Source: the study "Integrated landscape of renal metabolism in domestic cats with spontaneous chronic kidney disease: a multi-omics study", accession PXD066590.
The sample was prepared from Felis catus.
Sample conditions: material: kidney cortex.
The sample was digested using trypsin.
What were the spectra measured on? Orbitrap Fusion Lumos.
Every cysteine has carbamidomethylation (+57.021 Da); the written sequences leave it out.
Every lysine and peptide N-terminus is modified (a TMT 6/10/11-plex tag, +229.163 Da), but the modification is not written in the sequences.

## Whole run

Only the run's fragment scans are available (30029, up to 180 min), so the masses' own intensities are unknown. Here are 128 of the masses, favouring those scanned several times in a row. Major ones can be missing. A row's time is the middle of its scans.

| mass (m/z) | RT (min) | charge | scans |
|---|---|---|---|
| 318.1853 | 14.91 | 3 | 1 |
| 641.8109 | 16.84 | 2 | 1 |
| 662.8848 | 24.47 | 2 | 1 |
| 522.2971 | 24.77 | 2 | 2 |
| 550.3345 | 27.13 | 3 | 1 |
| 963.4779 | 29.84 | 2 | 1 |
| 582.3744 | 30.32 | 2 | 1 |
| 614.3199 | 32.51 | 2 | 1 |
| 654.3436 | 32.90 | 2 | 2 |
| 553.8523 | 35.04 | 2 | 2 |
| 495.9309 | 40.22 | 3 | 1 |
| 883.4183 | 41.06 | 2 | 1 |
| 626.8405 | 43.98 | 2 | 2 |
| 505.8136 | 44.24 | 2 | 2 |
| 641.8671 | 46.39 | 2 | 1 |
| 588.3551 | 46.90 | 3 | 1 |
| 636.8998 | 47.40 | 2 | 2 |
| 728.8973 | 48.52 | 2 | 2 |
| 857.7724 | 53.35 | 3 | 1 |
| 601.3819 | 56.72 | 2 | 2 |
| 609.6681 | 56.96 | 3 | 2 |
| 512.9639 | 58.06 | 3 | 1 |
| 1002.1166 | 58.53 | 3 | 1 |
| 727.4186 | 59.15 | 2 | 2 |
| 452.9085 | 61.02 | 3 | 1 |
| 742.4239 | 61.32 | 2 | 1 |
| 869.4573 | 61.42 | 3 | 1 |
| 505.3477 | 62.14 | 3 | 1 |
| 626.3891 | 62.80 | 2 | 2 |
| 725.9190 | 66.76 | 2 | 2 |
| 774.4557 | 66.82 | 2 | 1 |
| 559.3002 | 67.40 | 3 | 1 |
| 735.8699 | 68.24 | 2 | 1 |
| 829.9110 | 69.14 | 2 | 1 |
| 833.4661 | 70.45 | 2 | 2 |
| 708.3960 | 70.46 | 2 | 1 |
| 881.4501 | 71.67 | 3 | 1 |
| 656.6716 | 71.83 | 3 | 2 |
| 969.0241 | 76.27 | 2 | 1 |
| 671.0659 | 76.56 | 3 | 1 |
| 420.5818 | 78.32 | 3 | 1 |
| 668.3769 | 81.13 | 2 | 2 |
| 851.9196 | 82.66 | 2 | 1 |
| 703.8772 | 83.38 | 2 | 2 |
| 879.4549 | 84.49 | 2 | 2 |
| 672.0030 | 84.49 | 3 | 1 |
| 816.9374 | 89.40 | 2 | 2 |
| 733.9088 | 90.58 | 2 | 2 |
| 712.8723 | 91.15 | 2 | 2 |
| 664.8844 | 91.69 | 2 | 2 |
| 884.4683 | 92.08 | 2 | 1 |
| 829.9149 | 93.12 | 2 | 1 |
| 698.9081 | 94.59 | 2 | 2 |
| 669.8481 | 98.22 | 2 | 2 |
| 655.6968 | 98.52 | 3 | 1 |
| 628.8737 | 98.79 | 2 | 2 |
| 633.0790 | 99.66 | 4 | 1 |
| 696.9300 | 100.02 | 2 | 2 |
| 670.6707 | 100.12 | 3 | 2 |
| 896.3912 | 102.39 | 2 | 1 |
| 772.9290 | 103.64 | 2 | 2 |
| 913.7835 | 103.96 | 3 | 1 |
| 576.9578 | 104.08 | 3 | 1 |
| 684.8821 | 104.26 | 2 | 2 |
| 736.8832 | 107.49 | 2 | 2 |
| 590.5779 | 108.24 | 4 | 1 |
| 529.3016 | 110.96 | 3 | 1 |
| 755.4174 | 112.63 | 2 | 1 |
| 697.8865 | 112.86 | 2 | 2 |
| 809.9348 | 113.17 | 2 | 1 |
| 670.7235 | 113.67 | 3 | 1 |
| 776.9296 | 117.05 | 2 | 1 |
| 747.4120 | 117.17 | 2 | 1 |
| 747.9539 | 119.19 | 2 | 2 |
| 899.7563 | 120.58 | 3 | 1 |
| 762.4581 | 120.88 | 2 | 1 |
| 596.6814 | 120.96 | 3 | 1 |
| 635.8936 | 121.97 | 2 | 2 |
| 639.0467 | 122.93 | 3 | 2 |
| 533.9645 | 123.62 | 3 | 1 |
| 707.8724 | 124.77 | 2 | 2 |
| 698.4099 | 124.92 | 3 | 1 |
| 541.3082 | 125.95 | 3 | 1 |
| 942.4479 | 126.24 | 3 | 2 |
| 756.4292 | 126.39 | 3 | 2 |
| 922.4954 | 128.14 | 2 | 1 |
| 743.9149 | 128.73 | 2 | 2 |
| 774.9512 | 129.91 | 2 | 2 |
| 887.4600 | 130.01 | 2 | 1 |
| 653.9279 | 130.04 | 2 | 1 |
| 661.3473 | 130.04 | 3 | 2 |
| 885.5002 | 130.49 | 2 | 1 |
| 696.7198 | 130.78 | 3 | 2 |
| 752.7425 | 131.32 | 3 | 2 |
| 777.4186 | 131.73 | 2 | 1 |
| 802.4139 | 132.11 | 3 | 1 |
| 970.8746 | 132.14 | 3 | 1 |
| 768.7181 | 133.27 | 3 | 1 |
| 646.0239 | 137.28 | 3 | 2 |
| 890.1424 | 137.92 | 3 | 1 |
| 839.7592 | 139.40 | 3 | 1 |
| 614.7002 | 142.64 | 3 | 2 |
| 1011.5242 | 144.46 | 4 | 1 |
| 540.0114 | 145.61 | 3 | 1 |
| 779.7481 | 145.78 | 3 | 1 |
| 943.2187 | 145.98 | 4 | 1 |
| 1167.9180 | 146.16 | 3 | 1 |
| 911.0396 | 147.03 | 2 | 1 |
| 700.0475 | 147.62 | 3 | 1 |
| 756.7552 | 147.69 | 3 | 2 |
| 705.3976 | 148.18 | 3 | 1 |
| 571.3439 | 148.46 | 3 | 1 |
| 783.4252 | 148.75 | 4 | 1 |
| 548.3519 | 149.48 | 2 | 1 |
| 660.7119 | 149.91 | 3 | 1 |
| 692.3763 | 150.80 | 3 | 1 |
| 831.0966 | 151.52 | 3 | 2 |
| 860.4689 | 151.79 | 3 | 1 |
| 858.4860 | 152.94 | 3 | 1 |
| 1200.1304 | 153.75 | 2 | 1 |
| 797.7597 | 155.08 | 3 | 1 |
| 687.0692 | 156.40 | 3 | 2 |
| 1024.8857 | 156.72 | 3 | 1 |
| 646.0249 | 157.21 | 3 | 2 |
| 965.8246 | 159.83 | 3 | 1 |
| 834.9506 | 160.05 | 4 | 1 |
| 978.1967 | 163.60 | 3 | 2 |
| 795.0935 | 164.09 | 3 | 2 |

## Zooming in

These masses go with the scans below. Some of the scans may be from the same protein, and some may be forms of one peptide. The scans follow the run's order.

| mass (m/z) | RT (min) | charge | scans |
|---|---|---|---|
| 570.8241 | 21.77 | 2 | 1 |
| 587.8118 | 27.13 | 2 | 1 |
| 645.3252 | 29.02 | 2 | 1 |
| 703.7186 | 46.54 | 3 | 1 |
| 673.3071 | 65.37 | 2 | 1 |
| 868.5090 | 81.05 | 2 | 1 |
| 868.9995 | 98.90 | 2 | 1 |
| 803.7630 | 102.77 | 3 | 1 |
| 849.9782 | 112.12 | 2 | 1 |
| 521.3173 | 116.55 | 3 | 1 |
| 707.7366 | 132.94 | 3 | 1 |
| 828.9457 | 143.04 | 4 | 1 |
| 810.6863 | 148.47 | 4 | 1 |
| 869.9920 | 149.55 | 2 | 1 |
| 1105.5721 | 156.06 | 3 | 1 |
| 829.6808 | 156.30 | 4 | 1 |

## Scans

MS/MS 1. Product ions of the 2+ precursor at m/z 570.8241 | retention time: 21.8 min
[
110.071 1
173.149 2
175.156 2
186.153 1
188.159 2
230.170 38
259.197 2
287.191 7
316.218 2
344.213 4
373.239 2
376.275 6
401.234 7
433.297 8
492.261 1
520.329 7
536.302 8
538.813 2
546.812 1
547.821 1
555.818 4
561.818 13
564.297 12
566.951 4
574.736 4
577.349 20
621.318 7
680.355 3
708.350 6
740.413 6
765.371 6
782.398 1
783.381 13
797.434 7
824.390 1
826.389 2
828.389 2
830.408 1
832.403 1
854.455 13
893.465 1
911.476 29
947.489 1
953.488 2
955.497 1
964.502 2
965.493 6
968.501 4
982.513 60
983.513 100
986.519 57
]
Possible identities: {"GGGYGSGK": "very strong, 99%"}
Protein: Protein disulfide-isomerase A6 (PDIA6, A0ABI7X3W3)
Ions assigned: y1 376.275, y2 433.297, y3 520.329, y4 577.349, y5 740.413, y6 797.434, y7 854.455, b1 287.191, b2 344.213, b3 401.234, b4 564.297, b5 621.318, b6 708.350, b7 765.371, a1 259.197, a2 316.218, a3 373.239, a4 536.302, a6 680.355, p-H2O++ 561.818, cleaved tag 230.170

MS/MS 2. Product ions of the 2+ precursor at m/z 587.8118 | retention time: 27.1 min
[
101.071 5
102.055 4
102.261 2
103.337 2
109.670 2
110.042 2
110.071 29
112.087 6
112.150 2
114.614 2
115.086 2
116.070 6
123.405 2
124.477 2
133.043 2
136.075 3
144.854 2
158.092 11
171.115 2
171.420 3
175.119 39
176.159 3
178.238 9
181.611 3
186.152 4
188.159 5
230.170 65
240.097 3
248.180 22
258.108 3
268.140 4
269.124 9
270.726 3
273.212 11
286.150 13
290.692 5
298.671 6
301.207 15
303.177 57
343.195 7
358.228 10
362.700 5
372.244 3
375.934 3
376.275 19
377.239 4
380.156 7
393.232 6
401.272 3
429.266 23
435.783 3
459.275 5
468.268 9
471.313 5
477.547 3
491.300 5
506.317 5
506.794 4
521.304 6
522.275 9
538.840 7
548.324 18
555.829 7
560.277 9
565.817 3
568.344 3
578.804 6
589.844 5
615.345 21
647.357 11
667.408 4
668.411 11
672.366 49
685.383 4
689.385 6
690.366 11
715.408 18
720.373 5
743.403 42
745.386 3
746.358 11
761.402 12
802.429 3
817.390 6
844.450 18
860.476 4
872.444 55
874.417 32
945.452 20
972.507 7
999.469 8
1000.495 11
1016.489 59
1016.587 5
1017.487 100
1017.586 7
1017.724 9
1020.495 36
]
Possible identities: {"AGAWGAEQR": "very strong, 99%"}
Protein: Galectin (LGALS1, A0ABI8A288)
Ions assigned: y1 175.119, y2 303.177, y5 560.277, y6 746.358, y7 817.390, y8 874.417, b1 301.207, b2 358.228, b3 429.266, b4 615.345, b5 672.366, b6 743.403, b7 872.444, b8 1000.495, y1-NH3 158.092, y2-NH3 286.150, a1 273.212, a3 401.272, a6 715.408, a7 844.450, a8 972.507, p-H2O++ 578.804, int(GAE-H2O) 240.097, int(GAE) 258.108, imm(Q) 101.071, imm(E) 102.055, imm(R-NH3) 112.087, cleaved tag 230.170

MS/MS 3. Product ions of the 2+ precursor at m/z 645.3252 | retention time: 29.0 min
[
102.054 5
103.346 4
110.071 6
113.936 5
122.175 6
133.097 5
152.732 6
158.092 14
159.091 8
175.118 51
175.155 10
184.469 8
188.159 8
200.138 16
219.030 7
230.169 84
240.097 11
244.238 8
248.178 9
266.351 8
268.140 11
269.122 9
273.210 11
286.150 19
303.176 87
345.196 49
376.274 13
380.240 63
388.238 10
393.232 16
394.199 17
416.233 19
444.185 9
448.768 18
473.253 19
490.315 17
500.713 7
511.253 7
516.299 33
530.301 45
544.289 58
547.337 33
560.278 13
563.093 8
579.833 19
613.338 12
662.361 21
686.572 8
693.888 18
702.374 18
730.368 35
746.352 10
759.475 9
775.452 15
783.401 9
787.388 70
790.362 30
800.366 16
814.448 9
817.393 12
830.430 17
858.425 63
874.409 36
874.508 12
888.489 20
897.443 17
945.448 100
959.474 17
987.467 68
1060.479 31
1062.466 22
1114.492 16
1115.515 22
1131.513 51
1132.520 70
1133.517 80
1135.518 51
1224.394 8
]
Compared with scan 2, this peptide measures about 115.03 Da heavier. Shared peaks include that scan's y1, y2, y5, y6, y7 and y8. Shifted by that mass: scan 2's b1 to 416.233 (b2 here), b2 to 473.253 (b3 here), b3 to 544.289 (b4 here), b4 to 730.368 (b5 here), b5 to 787.388 (b6 here).
Possible identities: {"DAGAWGAEQR": "very strong, 99%"}
Protein: Galectin (LGALS1, A0ABI8A288)
Ions assigned: y1 175.118, y2 303.176, y5 560.278, y6 746.352, y7 817.393, y8 874.409, y9 945.448, b1 345.196, b2 416.233, b3 473.253, b4 544.289, b5 730.368, b6 787.388, b7 858.425, b8 987.467, b9 1115.515, y1-NH3 158.092, y2-NH3 286.150, y7-NH3 800.366, a2 388.238, a5 702.374, a7 830.430, a8 959.474, int(WGAE) 444.185, imm(E) 102.054, imm(W) 159.091, cleaved tag 230.169

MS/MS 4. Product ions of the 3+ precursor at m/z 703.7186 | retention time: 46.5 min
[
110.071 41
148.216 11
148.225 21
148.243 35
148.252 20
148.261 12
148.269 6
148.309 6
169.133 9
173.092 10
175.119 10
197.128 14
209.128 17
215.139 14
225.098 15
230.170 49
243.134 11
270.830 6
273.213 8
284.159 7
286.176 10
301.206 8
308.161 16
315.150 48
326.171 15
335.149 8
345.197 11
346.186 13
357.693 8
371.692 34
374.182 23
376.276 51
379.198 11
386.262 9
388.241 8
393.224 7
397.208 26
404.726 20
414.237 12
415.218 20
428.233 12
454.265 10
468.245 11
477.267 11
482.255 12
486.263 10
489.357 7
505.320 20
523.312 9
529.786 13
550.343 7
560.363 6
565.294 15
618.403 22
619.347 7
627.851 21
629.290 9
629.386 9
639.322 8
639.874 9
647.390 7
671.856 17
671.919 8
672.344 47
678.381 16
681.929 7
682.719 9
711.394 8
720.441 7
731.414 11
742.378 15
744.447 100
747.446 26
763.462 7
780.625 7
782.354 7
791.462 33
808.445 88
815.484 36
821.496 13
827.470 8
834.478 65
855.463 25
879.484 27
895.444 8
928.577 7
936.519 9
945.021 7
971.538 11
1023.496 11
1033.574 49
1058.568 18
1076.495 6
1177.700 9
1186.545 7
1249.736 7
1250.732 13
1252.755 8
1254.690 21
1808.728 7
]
Possible identities: {"DHM[Oxidation]LIPVSHSELEK": "very strong, 99%"}
Protein: Dimethylargininase (DDAH1, A0ABI7YPM5)
Ions assigned: y1 376.276, y2 505.320, y3 618.403, y4 747.446, y5 834.478, y6 971.538, y7 1058.568, y7++ 529.786, y9 1254.690, y9++ 627.851, b1 345.197, b2 482.255, b3 629.290, b3++ 315.150, b4 742.378, b4++ 371.692, b5 855.463, b5++ 428.233, y6-H2O++ 477.267, b3-CH4SO 565.294, b4-CH4SO 678.381, b5-CH4SO 791.462, b7-H2O 1033.574, a2 454.265, a5 827.470, int(PVS) 284.159, imm(H) 110.071, cleaved tag 230.170

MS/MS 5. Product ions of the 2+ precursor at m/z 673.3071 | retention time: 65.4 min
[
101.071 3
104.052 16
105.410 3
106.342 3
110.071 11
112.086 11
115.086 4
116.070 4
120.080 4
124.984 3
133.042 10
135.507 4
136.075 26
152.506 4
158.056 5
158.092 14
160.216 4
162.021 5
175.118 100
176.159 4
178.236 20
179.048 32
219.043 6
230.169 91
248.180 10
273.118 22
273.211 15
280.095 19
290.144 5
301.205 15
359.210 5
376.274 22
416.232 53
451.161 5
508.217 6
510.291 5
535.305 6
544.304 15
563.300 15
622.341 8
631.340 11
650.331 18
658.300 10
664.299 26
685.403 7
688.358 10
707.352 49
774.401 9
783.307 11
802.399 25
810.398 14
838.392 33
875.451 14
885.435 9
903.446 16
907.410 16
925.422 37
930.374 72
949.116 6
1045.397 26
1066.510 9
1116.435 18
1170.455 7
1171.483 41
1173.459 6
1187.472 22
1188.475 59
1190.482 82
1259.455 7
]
Possible identities: {"ADFSGMSMDR": "very strong, 99%"}
Protein: Serpin B10 (SERPINB10, A0ABI7X796)
Ions assigned: y1 175.118, y2 290.144, y4 508.217, y7 783.307, y8 930.374, y9 1045.397, b1 301.205, b2 416.232, b3 563.300, b4 650.331, b5 707.352, b6 838.392, b7 925.422, b9 1171.483, y1-NH3 158.092, y2-NH3 273.118, b7-H2O 907.410, a1 273.211, a3 535.305, a6 810.398, p-H2O++ 664.299, imm(M) 104.052, imm(R-NH3) 112.086, imm(F) 120.080, cleaved tag 230.169

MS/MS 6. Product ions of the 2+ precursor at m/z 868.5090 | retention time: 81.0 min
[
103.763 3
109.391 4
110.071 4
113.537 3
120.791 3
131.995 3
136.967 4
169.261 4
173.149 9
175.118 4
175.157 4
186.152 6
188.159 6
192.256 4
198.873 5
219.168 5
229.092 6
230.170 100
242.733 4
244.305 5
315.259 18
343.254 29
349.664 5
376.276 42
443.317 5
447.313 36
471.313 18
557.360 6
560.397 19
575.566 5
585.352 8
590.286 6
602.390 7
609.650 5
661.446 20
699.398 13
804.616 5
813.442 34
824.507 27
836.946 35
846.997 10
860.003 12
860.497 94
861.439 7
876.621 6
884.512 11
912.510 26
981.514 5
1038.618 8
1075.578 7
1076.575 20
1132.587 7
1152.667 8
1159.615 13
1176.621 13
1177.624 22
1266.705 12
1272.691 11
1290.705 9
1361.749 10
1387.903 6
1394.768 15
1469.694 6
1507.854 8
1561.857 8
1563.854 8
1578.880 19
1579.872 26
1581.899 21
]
Possible identities: {"LQNNNVYTIAK": "very strong, 99%"}
Protein: AP complex subunit beta (AP2B1, A0ABI7YT77)
Ions assigned: y1 376.276, y2 447.313, y3 560.397, y4 661.446, y5 824.507, b1 343.254, b2 471.313, b3 585.352, b4 699.398, b5 813.442, b6 912.510, b7 1075.578, b8 1176.621, a1 315.259, a2 443.317, a3 557.360, a6 884.512, p-NH3++ 860.003, cleaved tag 230.170

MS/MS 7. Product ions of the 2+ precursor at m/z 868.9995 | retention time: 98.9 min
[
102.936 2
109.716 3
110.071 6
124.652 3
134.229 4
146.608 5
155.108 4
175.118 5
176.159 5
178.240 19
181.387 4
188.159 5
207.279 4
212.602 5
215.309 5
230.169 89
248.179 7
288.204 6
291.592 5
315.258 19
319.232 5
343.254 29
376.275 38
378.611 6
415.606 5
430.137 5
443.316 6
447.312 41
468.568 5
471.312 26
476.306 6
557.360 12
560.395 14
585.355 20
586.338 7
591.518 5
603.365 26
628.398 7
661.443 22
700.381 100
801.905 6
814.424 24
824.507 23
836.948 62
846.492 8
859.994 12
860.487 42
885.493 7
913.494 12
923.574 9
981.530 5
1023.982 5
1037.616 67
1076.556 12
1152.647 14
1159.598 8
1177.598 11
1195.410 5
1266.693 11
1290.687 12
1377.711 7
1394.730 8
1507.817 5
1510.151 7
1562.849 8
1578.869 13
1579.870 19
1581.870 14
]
Against scan 6, this peptide measures about 0.98 Da heavier. Recurring here: that scan's b1, b2, b3, y1, y2, y3, y4 and y5. Shifted by that mass: scan 6's b4 to 700.381, b5 to 814.424, b6 to 913.494, b7 to 1076.556, b8 to 1177.598.
Possible identities: {"LQNN[Deamidated]NVYTIAK": "very strong, 99%"}
Protein: AP complex subunit beta (AP2B1, A0ABI7YT77)
Ions assigned: y1 376.275, y2 447.312, y3 560.395, y4 661.443, y5 824.507, y6 923.574, y7 1037.616, y8 1152.647, y9 1266.693, b1 343.254, b2 471.312, b3 585.355, b4 700.381, b5 814.424, b6 913.494, b7 1076.556, b8 1177.598, b9 1290.687, y10-NH3 1377.711, b8-H2O 1159.598, a1 315.258, a2 443.316, a3 557.360, a6 885.493, p-H2O++ 859.994, p-NH3++ 860.487, cleaved tag 230.169

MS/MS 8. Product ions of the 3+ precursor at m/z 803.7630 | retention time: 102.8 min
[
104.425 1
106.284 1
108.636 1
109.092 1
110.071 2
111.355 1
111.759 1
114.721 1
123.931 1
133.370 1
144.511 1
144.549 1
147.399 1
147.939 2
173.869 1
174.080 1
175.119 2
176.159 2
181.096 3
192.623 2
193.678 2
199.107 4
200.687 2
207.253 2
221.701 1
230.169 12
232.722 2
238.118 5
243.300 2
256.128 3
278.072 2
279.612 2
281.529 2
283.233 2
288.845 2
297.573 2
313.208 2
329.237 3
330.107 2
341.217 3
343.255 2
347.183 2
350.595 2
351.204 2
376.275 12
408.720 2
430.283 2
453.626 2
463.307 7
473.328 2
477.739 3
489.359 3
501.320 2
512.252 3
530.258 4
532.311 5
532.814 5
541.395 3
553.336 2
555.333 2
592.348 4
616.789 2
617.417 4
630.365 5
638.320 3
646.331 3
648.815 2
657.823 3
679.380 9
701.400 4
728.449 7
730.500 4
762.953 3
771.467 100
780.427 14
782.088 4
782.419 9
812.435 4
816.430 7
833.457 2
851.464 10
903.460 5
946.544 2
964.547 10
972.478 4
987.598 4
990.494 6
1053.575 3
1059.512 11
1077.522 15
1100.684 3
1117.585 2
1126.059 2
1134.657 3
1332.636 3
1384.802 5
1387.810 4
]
Possible identities: {"VTAEADSSSPTGILATSESK": "very strong, 99%"}
Protein: Shootin-1 (SHTN1, A0ABI7WWJ3)
Ions assigned: y1 376.275, y2 463.307, y3 592.348, y4 679.380, y5 780.427, y6 851.464, y7 964.547, y9 1134.657, b1 329.237, b2 430.283, b3 501.320, b4 630.365, b5 701.400, b6 816.430, b7 903.460, b8 990.494, b9 1077.522, b12 1332.636, y6-H2O 833.457, y7-H2O 946.544, b8-H2O 972.478, b9-H2O 1059.512, a3 473.328, int(PTG-H2O) 238.118, int(PTG) 256.128, int(PTGILA) 553.336, cleaved tag 230.169

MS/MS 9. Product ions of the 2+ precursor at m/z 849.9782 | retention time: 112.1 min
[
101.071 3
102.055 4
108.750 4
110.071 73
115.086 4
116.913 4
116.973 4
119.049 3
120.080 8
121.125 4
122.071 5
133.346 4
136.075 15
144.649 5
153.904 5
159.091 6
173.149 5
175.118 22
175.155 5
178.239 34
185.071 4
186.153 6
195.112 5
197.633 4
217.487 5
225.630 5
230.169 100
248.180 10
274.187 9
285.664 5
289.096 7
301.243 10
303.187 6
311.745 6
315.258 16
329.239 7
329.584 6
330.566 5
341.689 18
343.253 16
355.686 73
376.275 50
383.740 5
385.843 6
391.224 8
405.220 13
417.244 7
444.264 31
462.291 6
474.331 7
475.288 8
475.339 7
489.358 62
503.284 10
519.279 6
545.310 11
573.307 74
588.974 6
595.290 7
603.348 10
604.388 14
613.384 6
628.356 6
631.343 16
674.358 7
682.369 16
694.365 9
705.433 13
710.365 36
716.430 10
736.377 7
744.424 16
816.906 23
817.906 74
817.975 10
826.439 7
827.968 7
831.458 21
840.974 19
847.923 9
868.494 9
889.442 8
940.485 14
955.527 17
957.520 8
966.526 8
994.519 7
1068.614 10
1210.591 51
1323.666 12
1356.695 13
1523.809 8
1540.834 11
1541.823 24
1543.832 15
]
Possible identities: {"LCQLSYTDIK": "very strong, 99%"}
Protein: NAD-capped RNA hydrolase NUDT12 (NUDT12, A0ABI7Z6I1)
Ions assigned: y1 376.275, y2 489.358, y3 604.388, y4 705.433, y5 868.494, y6 955.527, y7 1068.614, y9 1356.695, b1 343.253, b2 503.284, b3 631.343, b4 744.424, b5 831.458, b6 994.519, b8 1210.591, b9 1323.666, a1 315.258, a2 475.288, a3 603.348, a4 716.430, a6 966.526, p-H2O++ 840.974, imm(Q) 101.071, imm(Y) 136.075, cleaved tag 230.169

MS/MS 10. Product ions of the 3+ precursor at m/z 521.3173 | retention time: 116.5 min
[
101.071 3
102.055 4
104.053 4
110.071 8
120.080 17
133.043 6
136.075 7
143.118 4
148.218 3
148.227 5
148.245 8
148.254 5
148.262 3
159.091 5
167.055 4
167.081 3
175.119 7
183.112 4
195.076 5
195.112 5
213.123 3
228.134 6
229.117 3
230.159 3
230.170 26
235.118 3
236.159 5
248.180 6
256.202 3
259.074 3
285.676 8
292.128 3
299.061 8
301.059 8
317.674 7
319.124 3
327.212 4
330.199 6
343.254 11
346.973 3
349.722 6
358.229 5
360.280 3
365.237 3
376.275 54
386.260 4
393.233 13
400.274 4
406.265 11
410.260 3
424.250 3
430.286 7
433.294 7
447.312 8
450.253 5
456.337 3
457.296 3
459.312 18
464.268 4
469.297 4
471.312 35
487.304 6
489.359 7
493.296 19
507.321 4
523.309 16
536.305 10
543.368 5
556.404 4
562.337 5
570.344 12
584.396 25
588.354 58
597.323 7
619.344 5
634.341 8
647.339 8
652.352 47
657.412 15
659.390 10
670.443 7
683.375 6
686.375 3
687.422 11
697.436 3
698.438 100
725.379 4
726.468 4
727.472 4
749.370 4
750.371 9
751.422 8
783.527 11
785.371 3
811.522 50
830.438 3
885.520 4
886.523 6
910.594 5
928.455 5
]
Possible identities: {"LQLNLVEM[Oxidation]K": "very strong, 99%"}
Protein: Dimethylargininase (DDAH1, A0ABI7YPM5)
Ions assigned: y1 376.275, y2 523.309, y3 652.352, y4 751.422, b1 343.254, b2 471.312, b3 584.396, b4 698.438, b5 811.522, b6 910.594, y2-CH4SO 459.312, y3-CH4SO 588.354, y3-H2O 634.341, y3-H2O++ 317.674, y4-CH4SO 687.422, a3 556.404, a4 670.443, a5 783.527, imm(Q) 101.071, imm(E) 102.055, imm(M) 104.053, cleaved tag 230.170

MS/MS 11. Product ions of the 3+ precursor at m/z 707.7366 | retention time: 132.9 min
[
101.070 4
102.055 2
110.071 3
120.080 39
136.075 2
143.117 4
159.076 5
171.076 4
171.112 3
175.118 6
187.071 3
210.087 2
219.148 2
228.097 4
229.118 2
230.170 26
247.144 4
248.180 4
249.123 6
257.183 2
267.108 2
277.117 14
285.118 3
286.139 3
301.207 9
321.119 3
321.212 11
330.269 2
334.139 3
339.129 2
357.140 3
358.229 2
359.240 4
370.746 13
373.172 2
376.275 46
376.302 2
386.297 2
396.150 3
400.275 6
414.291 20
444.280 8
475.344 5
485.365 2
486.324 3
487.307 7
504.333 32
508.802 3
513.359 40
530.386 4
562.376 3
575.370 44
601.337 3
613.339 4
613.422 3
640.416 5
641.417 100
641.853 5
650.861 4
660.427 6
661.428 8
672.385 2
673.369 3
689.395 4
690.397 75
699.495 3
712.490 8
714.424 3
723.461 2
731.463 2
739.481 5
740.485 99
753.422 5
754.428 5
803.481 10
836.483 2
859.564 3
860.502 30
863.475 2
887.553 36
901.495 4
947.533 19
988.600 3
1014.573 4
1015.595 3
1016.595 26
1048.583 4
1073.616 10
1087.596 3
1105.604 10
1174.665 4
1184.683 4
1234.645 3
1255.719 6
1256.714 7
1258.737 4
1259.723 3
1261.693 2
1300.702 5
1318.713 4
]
Possible identities: {"AIVQVFEGTSGIDAQK": "very strong, 99%"}
Protein: Vacuolar proton pump subunit B (ATP6V1B1, A0ABI7XNK7)
Ions assigned: y1 376.275, y2 504.333, y3 575.370, y4 690.397, y5 803.481, y6 860.502, y7 947.533, y8 1048.583, y9 1105.604, y10 1234.645, b1 301.207, b2 414.291, b3 513.359, b4 641.417, b5 740.485, b6 887.553, b7 1016.595, b8 1073.616, b9 1174.665, b10 1261.693, b11 1318.713, y2-H2O 486.324, y2-NH3 487.307, y4-H2O 672.385, y4-NH3 673.369, y9-H2O 1087.596, b5-NH3 723.461, b11-H2O 1300.702, a2 386.297, a3 485.365, a4 613.422, a5 712.490, a6 859.564, a7 988.600, int(GI-CO) 143.117, int(GT) 159.076, int(GI) 171.112, int(EG) 187.071, int(VF-CO) 219.148, int(ID) 229.118, int(VF) 247.144, int(FE-CO) 249.123, int(FE) 277.117, int(GID) 286.139, int(FEG) 334.139, int(SGID) 373.172, imm(Q) 101.070, imm(E) 102.055, imm(F) 120.080, cleaved tag 230.170

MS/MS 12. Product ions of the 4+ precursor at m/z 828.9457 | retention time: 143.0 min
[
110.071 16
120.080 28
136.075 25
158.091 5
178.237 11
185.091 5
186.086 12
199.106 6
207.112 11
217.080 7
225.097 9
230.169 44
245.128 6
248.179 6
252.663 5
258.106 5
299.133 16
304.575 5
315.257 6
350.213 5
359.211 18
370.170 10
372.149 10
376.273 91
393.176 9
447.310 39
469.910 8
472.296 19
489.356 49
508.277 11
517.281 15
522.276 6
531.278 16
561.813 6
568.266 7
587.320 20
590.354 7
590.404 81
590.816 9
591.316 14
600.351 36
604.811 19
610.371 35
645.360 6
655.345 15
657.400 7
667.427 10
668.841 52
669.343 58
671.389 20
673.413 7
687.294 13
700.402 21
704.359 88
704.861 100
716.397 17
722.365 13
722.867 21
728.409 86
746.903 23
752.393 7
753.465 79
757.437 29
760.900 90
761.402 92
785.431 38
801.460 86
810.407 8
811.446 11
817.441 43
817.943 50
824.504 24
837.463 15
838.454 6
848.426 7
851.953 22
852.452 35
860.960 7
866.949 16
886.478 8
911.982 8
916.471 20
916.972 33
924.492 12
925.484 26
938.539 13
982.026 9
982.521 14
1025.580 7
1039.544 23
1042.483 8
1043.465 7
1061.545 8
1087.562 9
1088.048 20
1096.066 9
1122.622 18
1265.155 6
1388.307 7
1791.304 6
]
Possible identities: {"VEEIHSHFQALISEINNPSNAYTLK": "very strong, 99%"}
Protein: Serpin B10 (SERPINB10, A0ABI7X796)
Ions assigned: y1 376.273, y2 489.356, y3 590.404, y4 753.465, y5 824.504, y6 938.539, y7 1025.580, y8 1122.622, y8++ 561.813, b3 587.320, b4 700.402, b5 837.463, b6 924.492, b7 1061.545, b7++ 531.278, b8++ 604.811, b9++ 668.841, b10++ 704.359, b10+++ 469.910, b11++ 760.900, b12++ 817.441, b13++ 860.960, b14++ 925.484, b15++ 982.026, b17++ 1096.066, b7-H2O++ 522.276, b11-NH3++ 752.393, b13-H2O++ 851.953, b13-NH3++ 852.452, b14-H2O++ 916.471, b14-NH3++ 916.972, b17-NH3++ 1087.562, int(NA-CO) 158.091, int(PS) 185.091, int(NA) 186.086, int(SE) 217.080, int(HS) 225.097, int(NPS) 299.133, int(PSNA) 370.170, imm(H) 110.071, imm(F) 120.080, imm(Y) 136.075, cleaved tag 230.169, b9++ 13C 669.343, b10++ 13C 704.861, b11++ 13C 761.402, b12++ 13C 817.943, b15++ 13C 982.521

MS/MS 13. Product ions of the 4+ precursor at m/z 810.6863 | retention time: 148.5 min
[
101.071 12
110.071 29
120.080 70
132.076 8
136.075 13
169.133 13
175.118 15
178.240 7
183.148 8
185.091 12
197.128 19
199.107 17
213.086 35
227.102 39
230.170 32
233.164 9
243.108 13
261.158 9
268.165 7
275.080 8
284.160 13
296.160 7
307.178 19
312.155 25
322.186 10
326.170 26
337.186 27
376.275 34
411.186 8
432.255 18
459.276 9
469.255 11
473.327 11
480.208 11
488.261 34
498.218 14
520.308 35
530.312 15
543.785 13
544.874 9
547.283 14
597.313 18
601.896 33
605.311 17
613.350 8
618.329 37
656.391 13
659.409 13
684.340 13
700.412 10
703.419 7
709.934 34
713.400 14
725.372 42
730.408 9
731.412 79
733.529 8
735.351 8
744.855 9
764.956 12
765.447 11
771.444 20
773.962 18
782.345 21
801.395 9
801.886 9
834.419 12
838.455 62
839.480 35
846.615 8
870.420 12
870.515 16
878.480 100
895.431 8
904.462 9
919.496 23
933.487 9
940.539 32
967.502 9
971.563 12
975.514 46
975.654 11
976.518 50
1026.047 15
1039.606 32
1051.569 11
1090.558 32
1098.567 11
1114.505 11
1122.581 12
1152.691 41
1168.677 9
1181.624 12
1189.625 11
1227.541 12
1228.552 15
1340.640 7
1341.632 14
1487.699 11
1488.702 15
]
Possible identities: {"DVSSLFPDVVNCMQTDNLELKK": "very strong, 99%"}
Protein: AP complex subunit beta (AP2B1, A0ABI7YT77)
Ions assigned: y1 376.275, y2 733.529, y3 846.615, y4 975.654, y5++ 544.874, y6++ 601.896, y7++ 659.409, y8++ 709.934, y9++ 773.962, y10++ 839.480, y11++ 919.496, y12++ 976.518, y13++ 1026.047, y16++ 1181.624, b4 618.329, b5 731.412, b6 878.480, b8 1090.558, b9 1189.625, y9-H2O++ 764.956, y9-NH3++ 765.447, b5-H2O 713.400, a5 703.419, int(PDV) 312.155, imm(Q) 101.071, imm(F) 120.080, cleaved tag 230.170

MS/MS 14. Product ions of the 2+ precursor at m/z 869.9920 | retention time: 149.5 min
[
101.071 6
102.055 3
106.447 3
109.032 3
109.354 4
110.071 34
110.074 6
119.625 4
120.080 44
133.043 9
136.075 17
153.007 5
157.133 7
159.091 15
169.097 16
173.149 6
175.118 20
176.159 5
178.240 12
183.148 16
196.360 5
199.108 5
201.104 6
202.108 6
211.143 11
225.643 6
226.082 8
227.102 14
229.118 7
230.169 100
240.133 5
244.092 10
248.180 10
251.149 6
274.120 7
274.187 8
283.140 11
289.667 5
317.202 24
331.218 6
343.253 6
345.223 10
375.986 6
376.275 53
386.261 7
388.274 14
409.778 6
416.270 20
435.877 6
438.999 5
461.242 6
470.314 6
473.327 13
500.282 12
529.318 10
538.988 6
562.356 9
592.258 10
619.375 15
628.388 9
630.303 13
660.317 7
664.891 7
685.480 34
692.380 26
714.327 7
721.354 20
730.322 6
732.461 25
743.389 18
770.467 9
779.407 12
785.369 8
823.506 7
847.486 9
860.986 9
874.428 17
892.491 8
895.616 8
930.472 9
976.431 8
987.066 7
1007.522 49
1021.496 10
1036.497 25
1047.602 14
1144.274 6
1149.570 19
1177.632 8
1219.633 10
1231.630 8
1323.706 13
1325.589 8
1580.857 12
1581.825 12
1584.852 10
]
Possible identities: {"SVFESLDLGWK": "very strong, 99%"}
Protein: Vacuolar proton pump subunit B (ATP6V1B1, A0ABI7XNK7)
Ions assigned: y1 376.275, y2 562.356, y3 619.375, y4 732.461, y5 847.486, y7 1047.602, y9 1323.706, b1 317.202, b2 416.270, b4 692.380, b5 779.407, b6 892.491, b7 1007.522, b9 1177.632, a2 388.274, p-H2O++ 860.986, imm(E) 102.055, imm(F) 120.080, imm(W) 159.091, cleaved tag 230.169

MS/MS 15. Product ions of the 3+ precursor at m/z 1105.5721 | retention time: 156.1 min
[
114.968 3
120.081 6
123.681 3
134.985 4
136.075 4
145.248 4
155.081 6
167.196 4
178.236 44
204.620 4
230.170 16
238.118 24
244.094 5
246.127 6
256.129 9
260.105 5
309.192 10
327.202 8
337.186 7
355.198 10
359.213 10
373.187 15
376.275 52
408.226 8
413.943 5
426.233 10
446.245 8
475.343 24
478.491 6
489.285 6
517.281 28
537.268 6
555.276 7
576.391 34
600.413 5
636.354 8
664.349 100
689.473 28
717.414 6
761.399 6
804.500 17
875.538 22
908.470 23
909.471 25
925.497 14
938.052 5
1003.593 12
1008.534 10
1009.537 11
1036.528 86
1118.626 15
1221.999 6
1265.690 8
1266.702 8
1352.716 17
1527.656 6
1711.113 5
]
Possible identities: {"ESAFPFQPGTVAEVCISFDQADLTVK": "very strong, 99%"}
Protein: Galectin (LGALS1, A0ABI8A288)
Ions assigned: y1 376.275, y2 475.343, y3 576.391, y4 689.473, y5 804.500, y6 875.538, y7 1003.593, y8 1118.626, y9 1265.690, y10 1352.716, b1 359.213, b2 446.245, b3 517.281, b4 664.349, b5 761.399, b6 908.470, b7 1036.528, a3 489.285, a4 636.354, a7 1008.534, int(PG) 155.081, int(PGT-H2O) 238.118, int(DQ) 244.094, int(PGT) 256.129, int(VC) 260.105, int(PGTV) 355.198, int(PFQ) 373.187, int(PGTVA) 426.233, int(PGTVAE) 555.276, imm(F) 120.081, cleaved tag 230.170, b6 13C 909.471, a7 13C 1009.537, y9 13C 1266.702

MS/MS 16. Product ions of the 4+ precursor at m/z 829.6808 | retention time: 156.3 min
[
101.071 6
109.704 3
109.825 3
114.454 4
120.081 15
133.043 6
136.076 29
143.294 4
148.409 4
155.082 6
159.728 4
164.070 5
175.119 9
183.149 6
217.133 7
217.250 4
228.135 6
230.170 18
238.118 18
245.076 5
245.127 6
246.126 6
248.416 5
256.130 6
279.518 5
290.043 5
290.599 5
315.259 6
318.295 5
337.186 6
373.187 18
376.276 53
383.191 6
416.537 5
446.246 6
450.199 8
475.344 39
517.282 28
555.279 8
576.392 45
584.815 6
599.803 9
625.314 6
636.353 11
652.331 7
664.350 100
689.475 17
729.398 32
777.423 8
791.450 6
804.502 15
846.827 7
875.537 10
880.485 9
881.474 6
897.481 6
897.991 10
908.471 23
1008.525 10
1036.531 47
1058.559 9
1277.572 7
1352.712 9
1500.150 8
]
Possible identities: {"ESAFPFQPGTVAEVCISFDQADLTVK picked at isotope +1": "strong, 90%"}
Protein: Galectin (LGALS1, A0ABI8A288)
Ions assigned: y1 376.276, y2 475.344, y3 576.392, y4 689.475, y5 804.502, y6 875.537, b2 446.246, b3 517.282, b4 664.350, b6 908.471, b7 1036.531, a4 636.353, int(PG) 155.082, int(FP-CO) 217.133, int(PGT-H2O) 238.118, int(FP) 245.127, int(PGT) 256.130, int(PFQ) 373.187, int(PGTVAE) 555.279, imm(Q) 101.071, imm(F) 120.081, imm(C(cam)) 133.043, cleaved tag 230.170

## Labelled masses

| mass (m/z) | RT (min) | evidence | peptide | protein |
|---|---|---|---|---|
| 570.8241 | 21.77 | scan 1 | GGGYGSGK | PDIA6 |
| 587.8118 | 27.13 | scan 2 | AGAWGAEQR | LGALS1 |
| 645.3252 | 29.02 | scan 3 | DAGAWGAEQR | LGALS1 |
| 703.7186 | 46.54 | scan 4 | DHM[Oxidation]LIPVSHSELEK | DDAH1 |
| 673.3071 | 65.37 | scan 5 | ADFSGMSMDR | SERPINB10 |
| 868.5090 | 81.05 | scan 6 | LQNNNVYTIAK | AP2B1 |
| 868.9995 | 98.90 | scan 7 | LQNN[Deamidated]NVYTIAK | AP2B1 |
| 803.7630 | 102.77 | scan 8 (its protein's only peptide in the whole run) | VTAEADSSSPTGILATSESK | SHTN1 (rests on one peptide) |
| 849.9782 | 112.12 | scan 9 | LCQLSYTDIK | NUDT12 |
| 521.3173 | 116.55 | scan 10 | LQLNLVEM[Oxidation]K | DDAH1 |
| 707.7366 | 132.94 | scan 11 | AIVQVFEGTSGIDAQK | ATP6V1B1 |
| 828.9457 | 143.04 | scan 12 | VEEIHSHFQALISEINNPSNAYTLK | SERPINB10 |
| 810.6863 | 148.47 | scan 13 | DVSSLFPDVVNCMQTDNLELKK | AP2B1 |
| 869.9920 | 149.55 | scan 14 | SVFESLDLGWK | ATP6V1B1 |
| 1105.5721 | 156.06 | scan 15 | ESAFPFQPGTVAEVCISFDQADLTVK | LGALS1 |
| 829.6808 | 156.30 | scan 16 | ESAFPFQPGTVAEVCISFDQADLTVK picked at isotope +1 | LGALS1 |

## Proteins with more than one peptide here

- Scans 2, 3, 15 and 16: 3 peptides of Galectin (LGALS1, A0ABI8A288). These scans cover residues 88-123 of its 158 residues.
- Scans 4 and 10: 2 peptides of Dimethylargininase (DDAH1, A0ABI7YPM5). These scans cover residues 112-120 and 254-267 of its 374 residues.
- Scans 5 and 12: 2 peptides of Serpin B10 (SERPINB10, A0ABI7X796). These scans cover residues 84-108 and 319-328 of its 396 residues.
- Scans 6, 7 and 13: 2 peptides of AP complex subunit beta (AP2B1, A0ABI7YT77). These scans cover residues 46-67 and 882-892 of its 951 residues.
- Scans 11 and 14: 2 peptides of Vacuolar proton pump subunit B (ATP6V1B1, A0ABI7XNK7). These scans cover residues 88-103 and 466-476 of its 513 residues.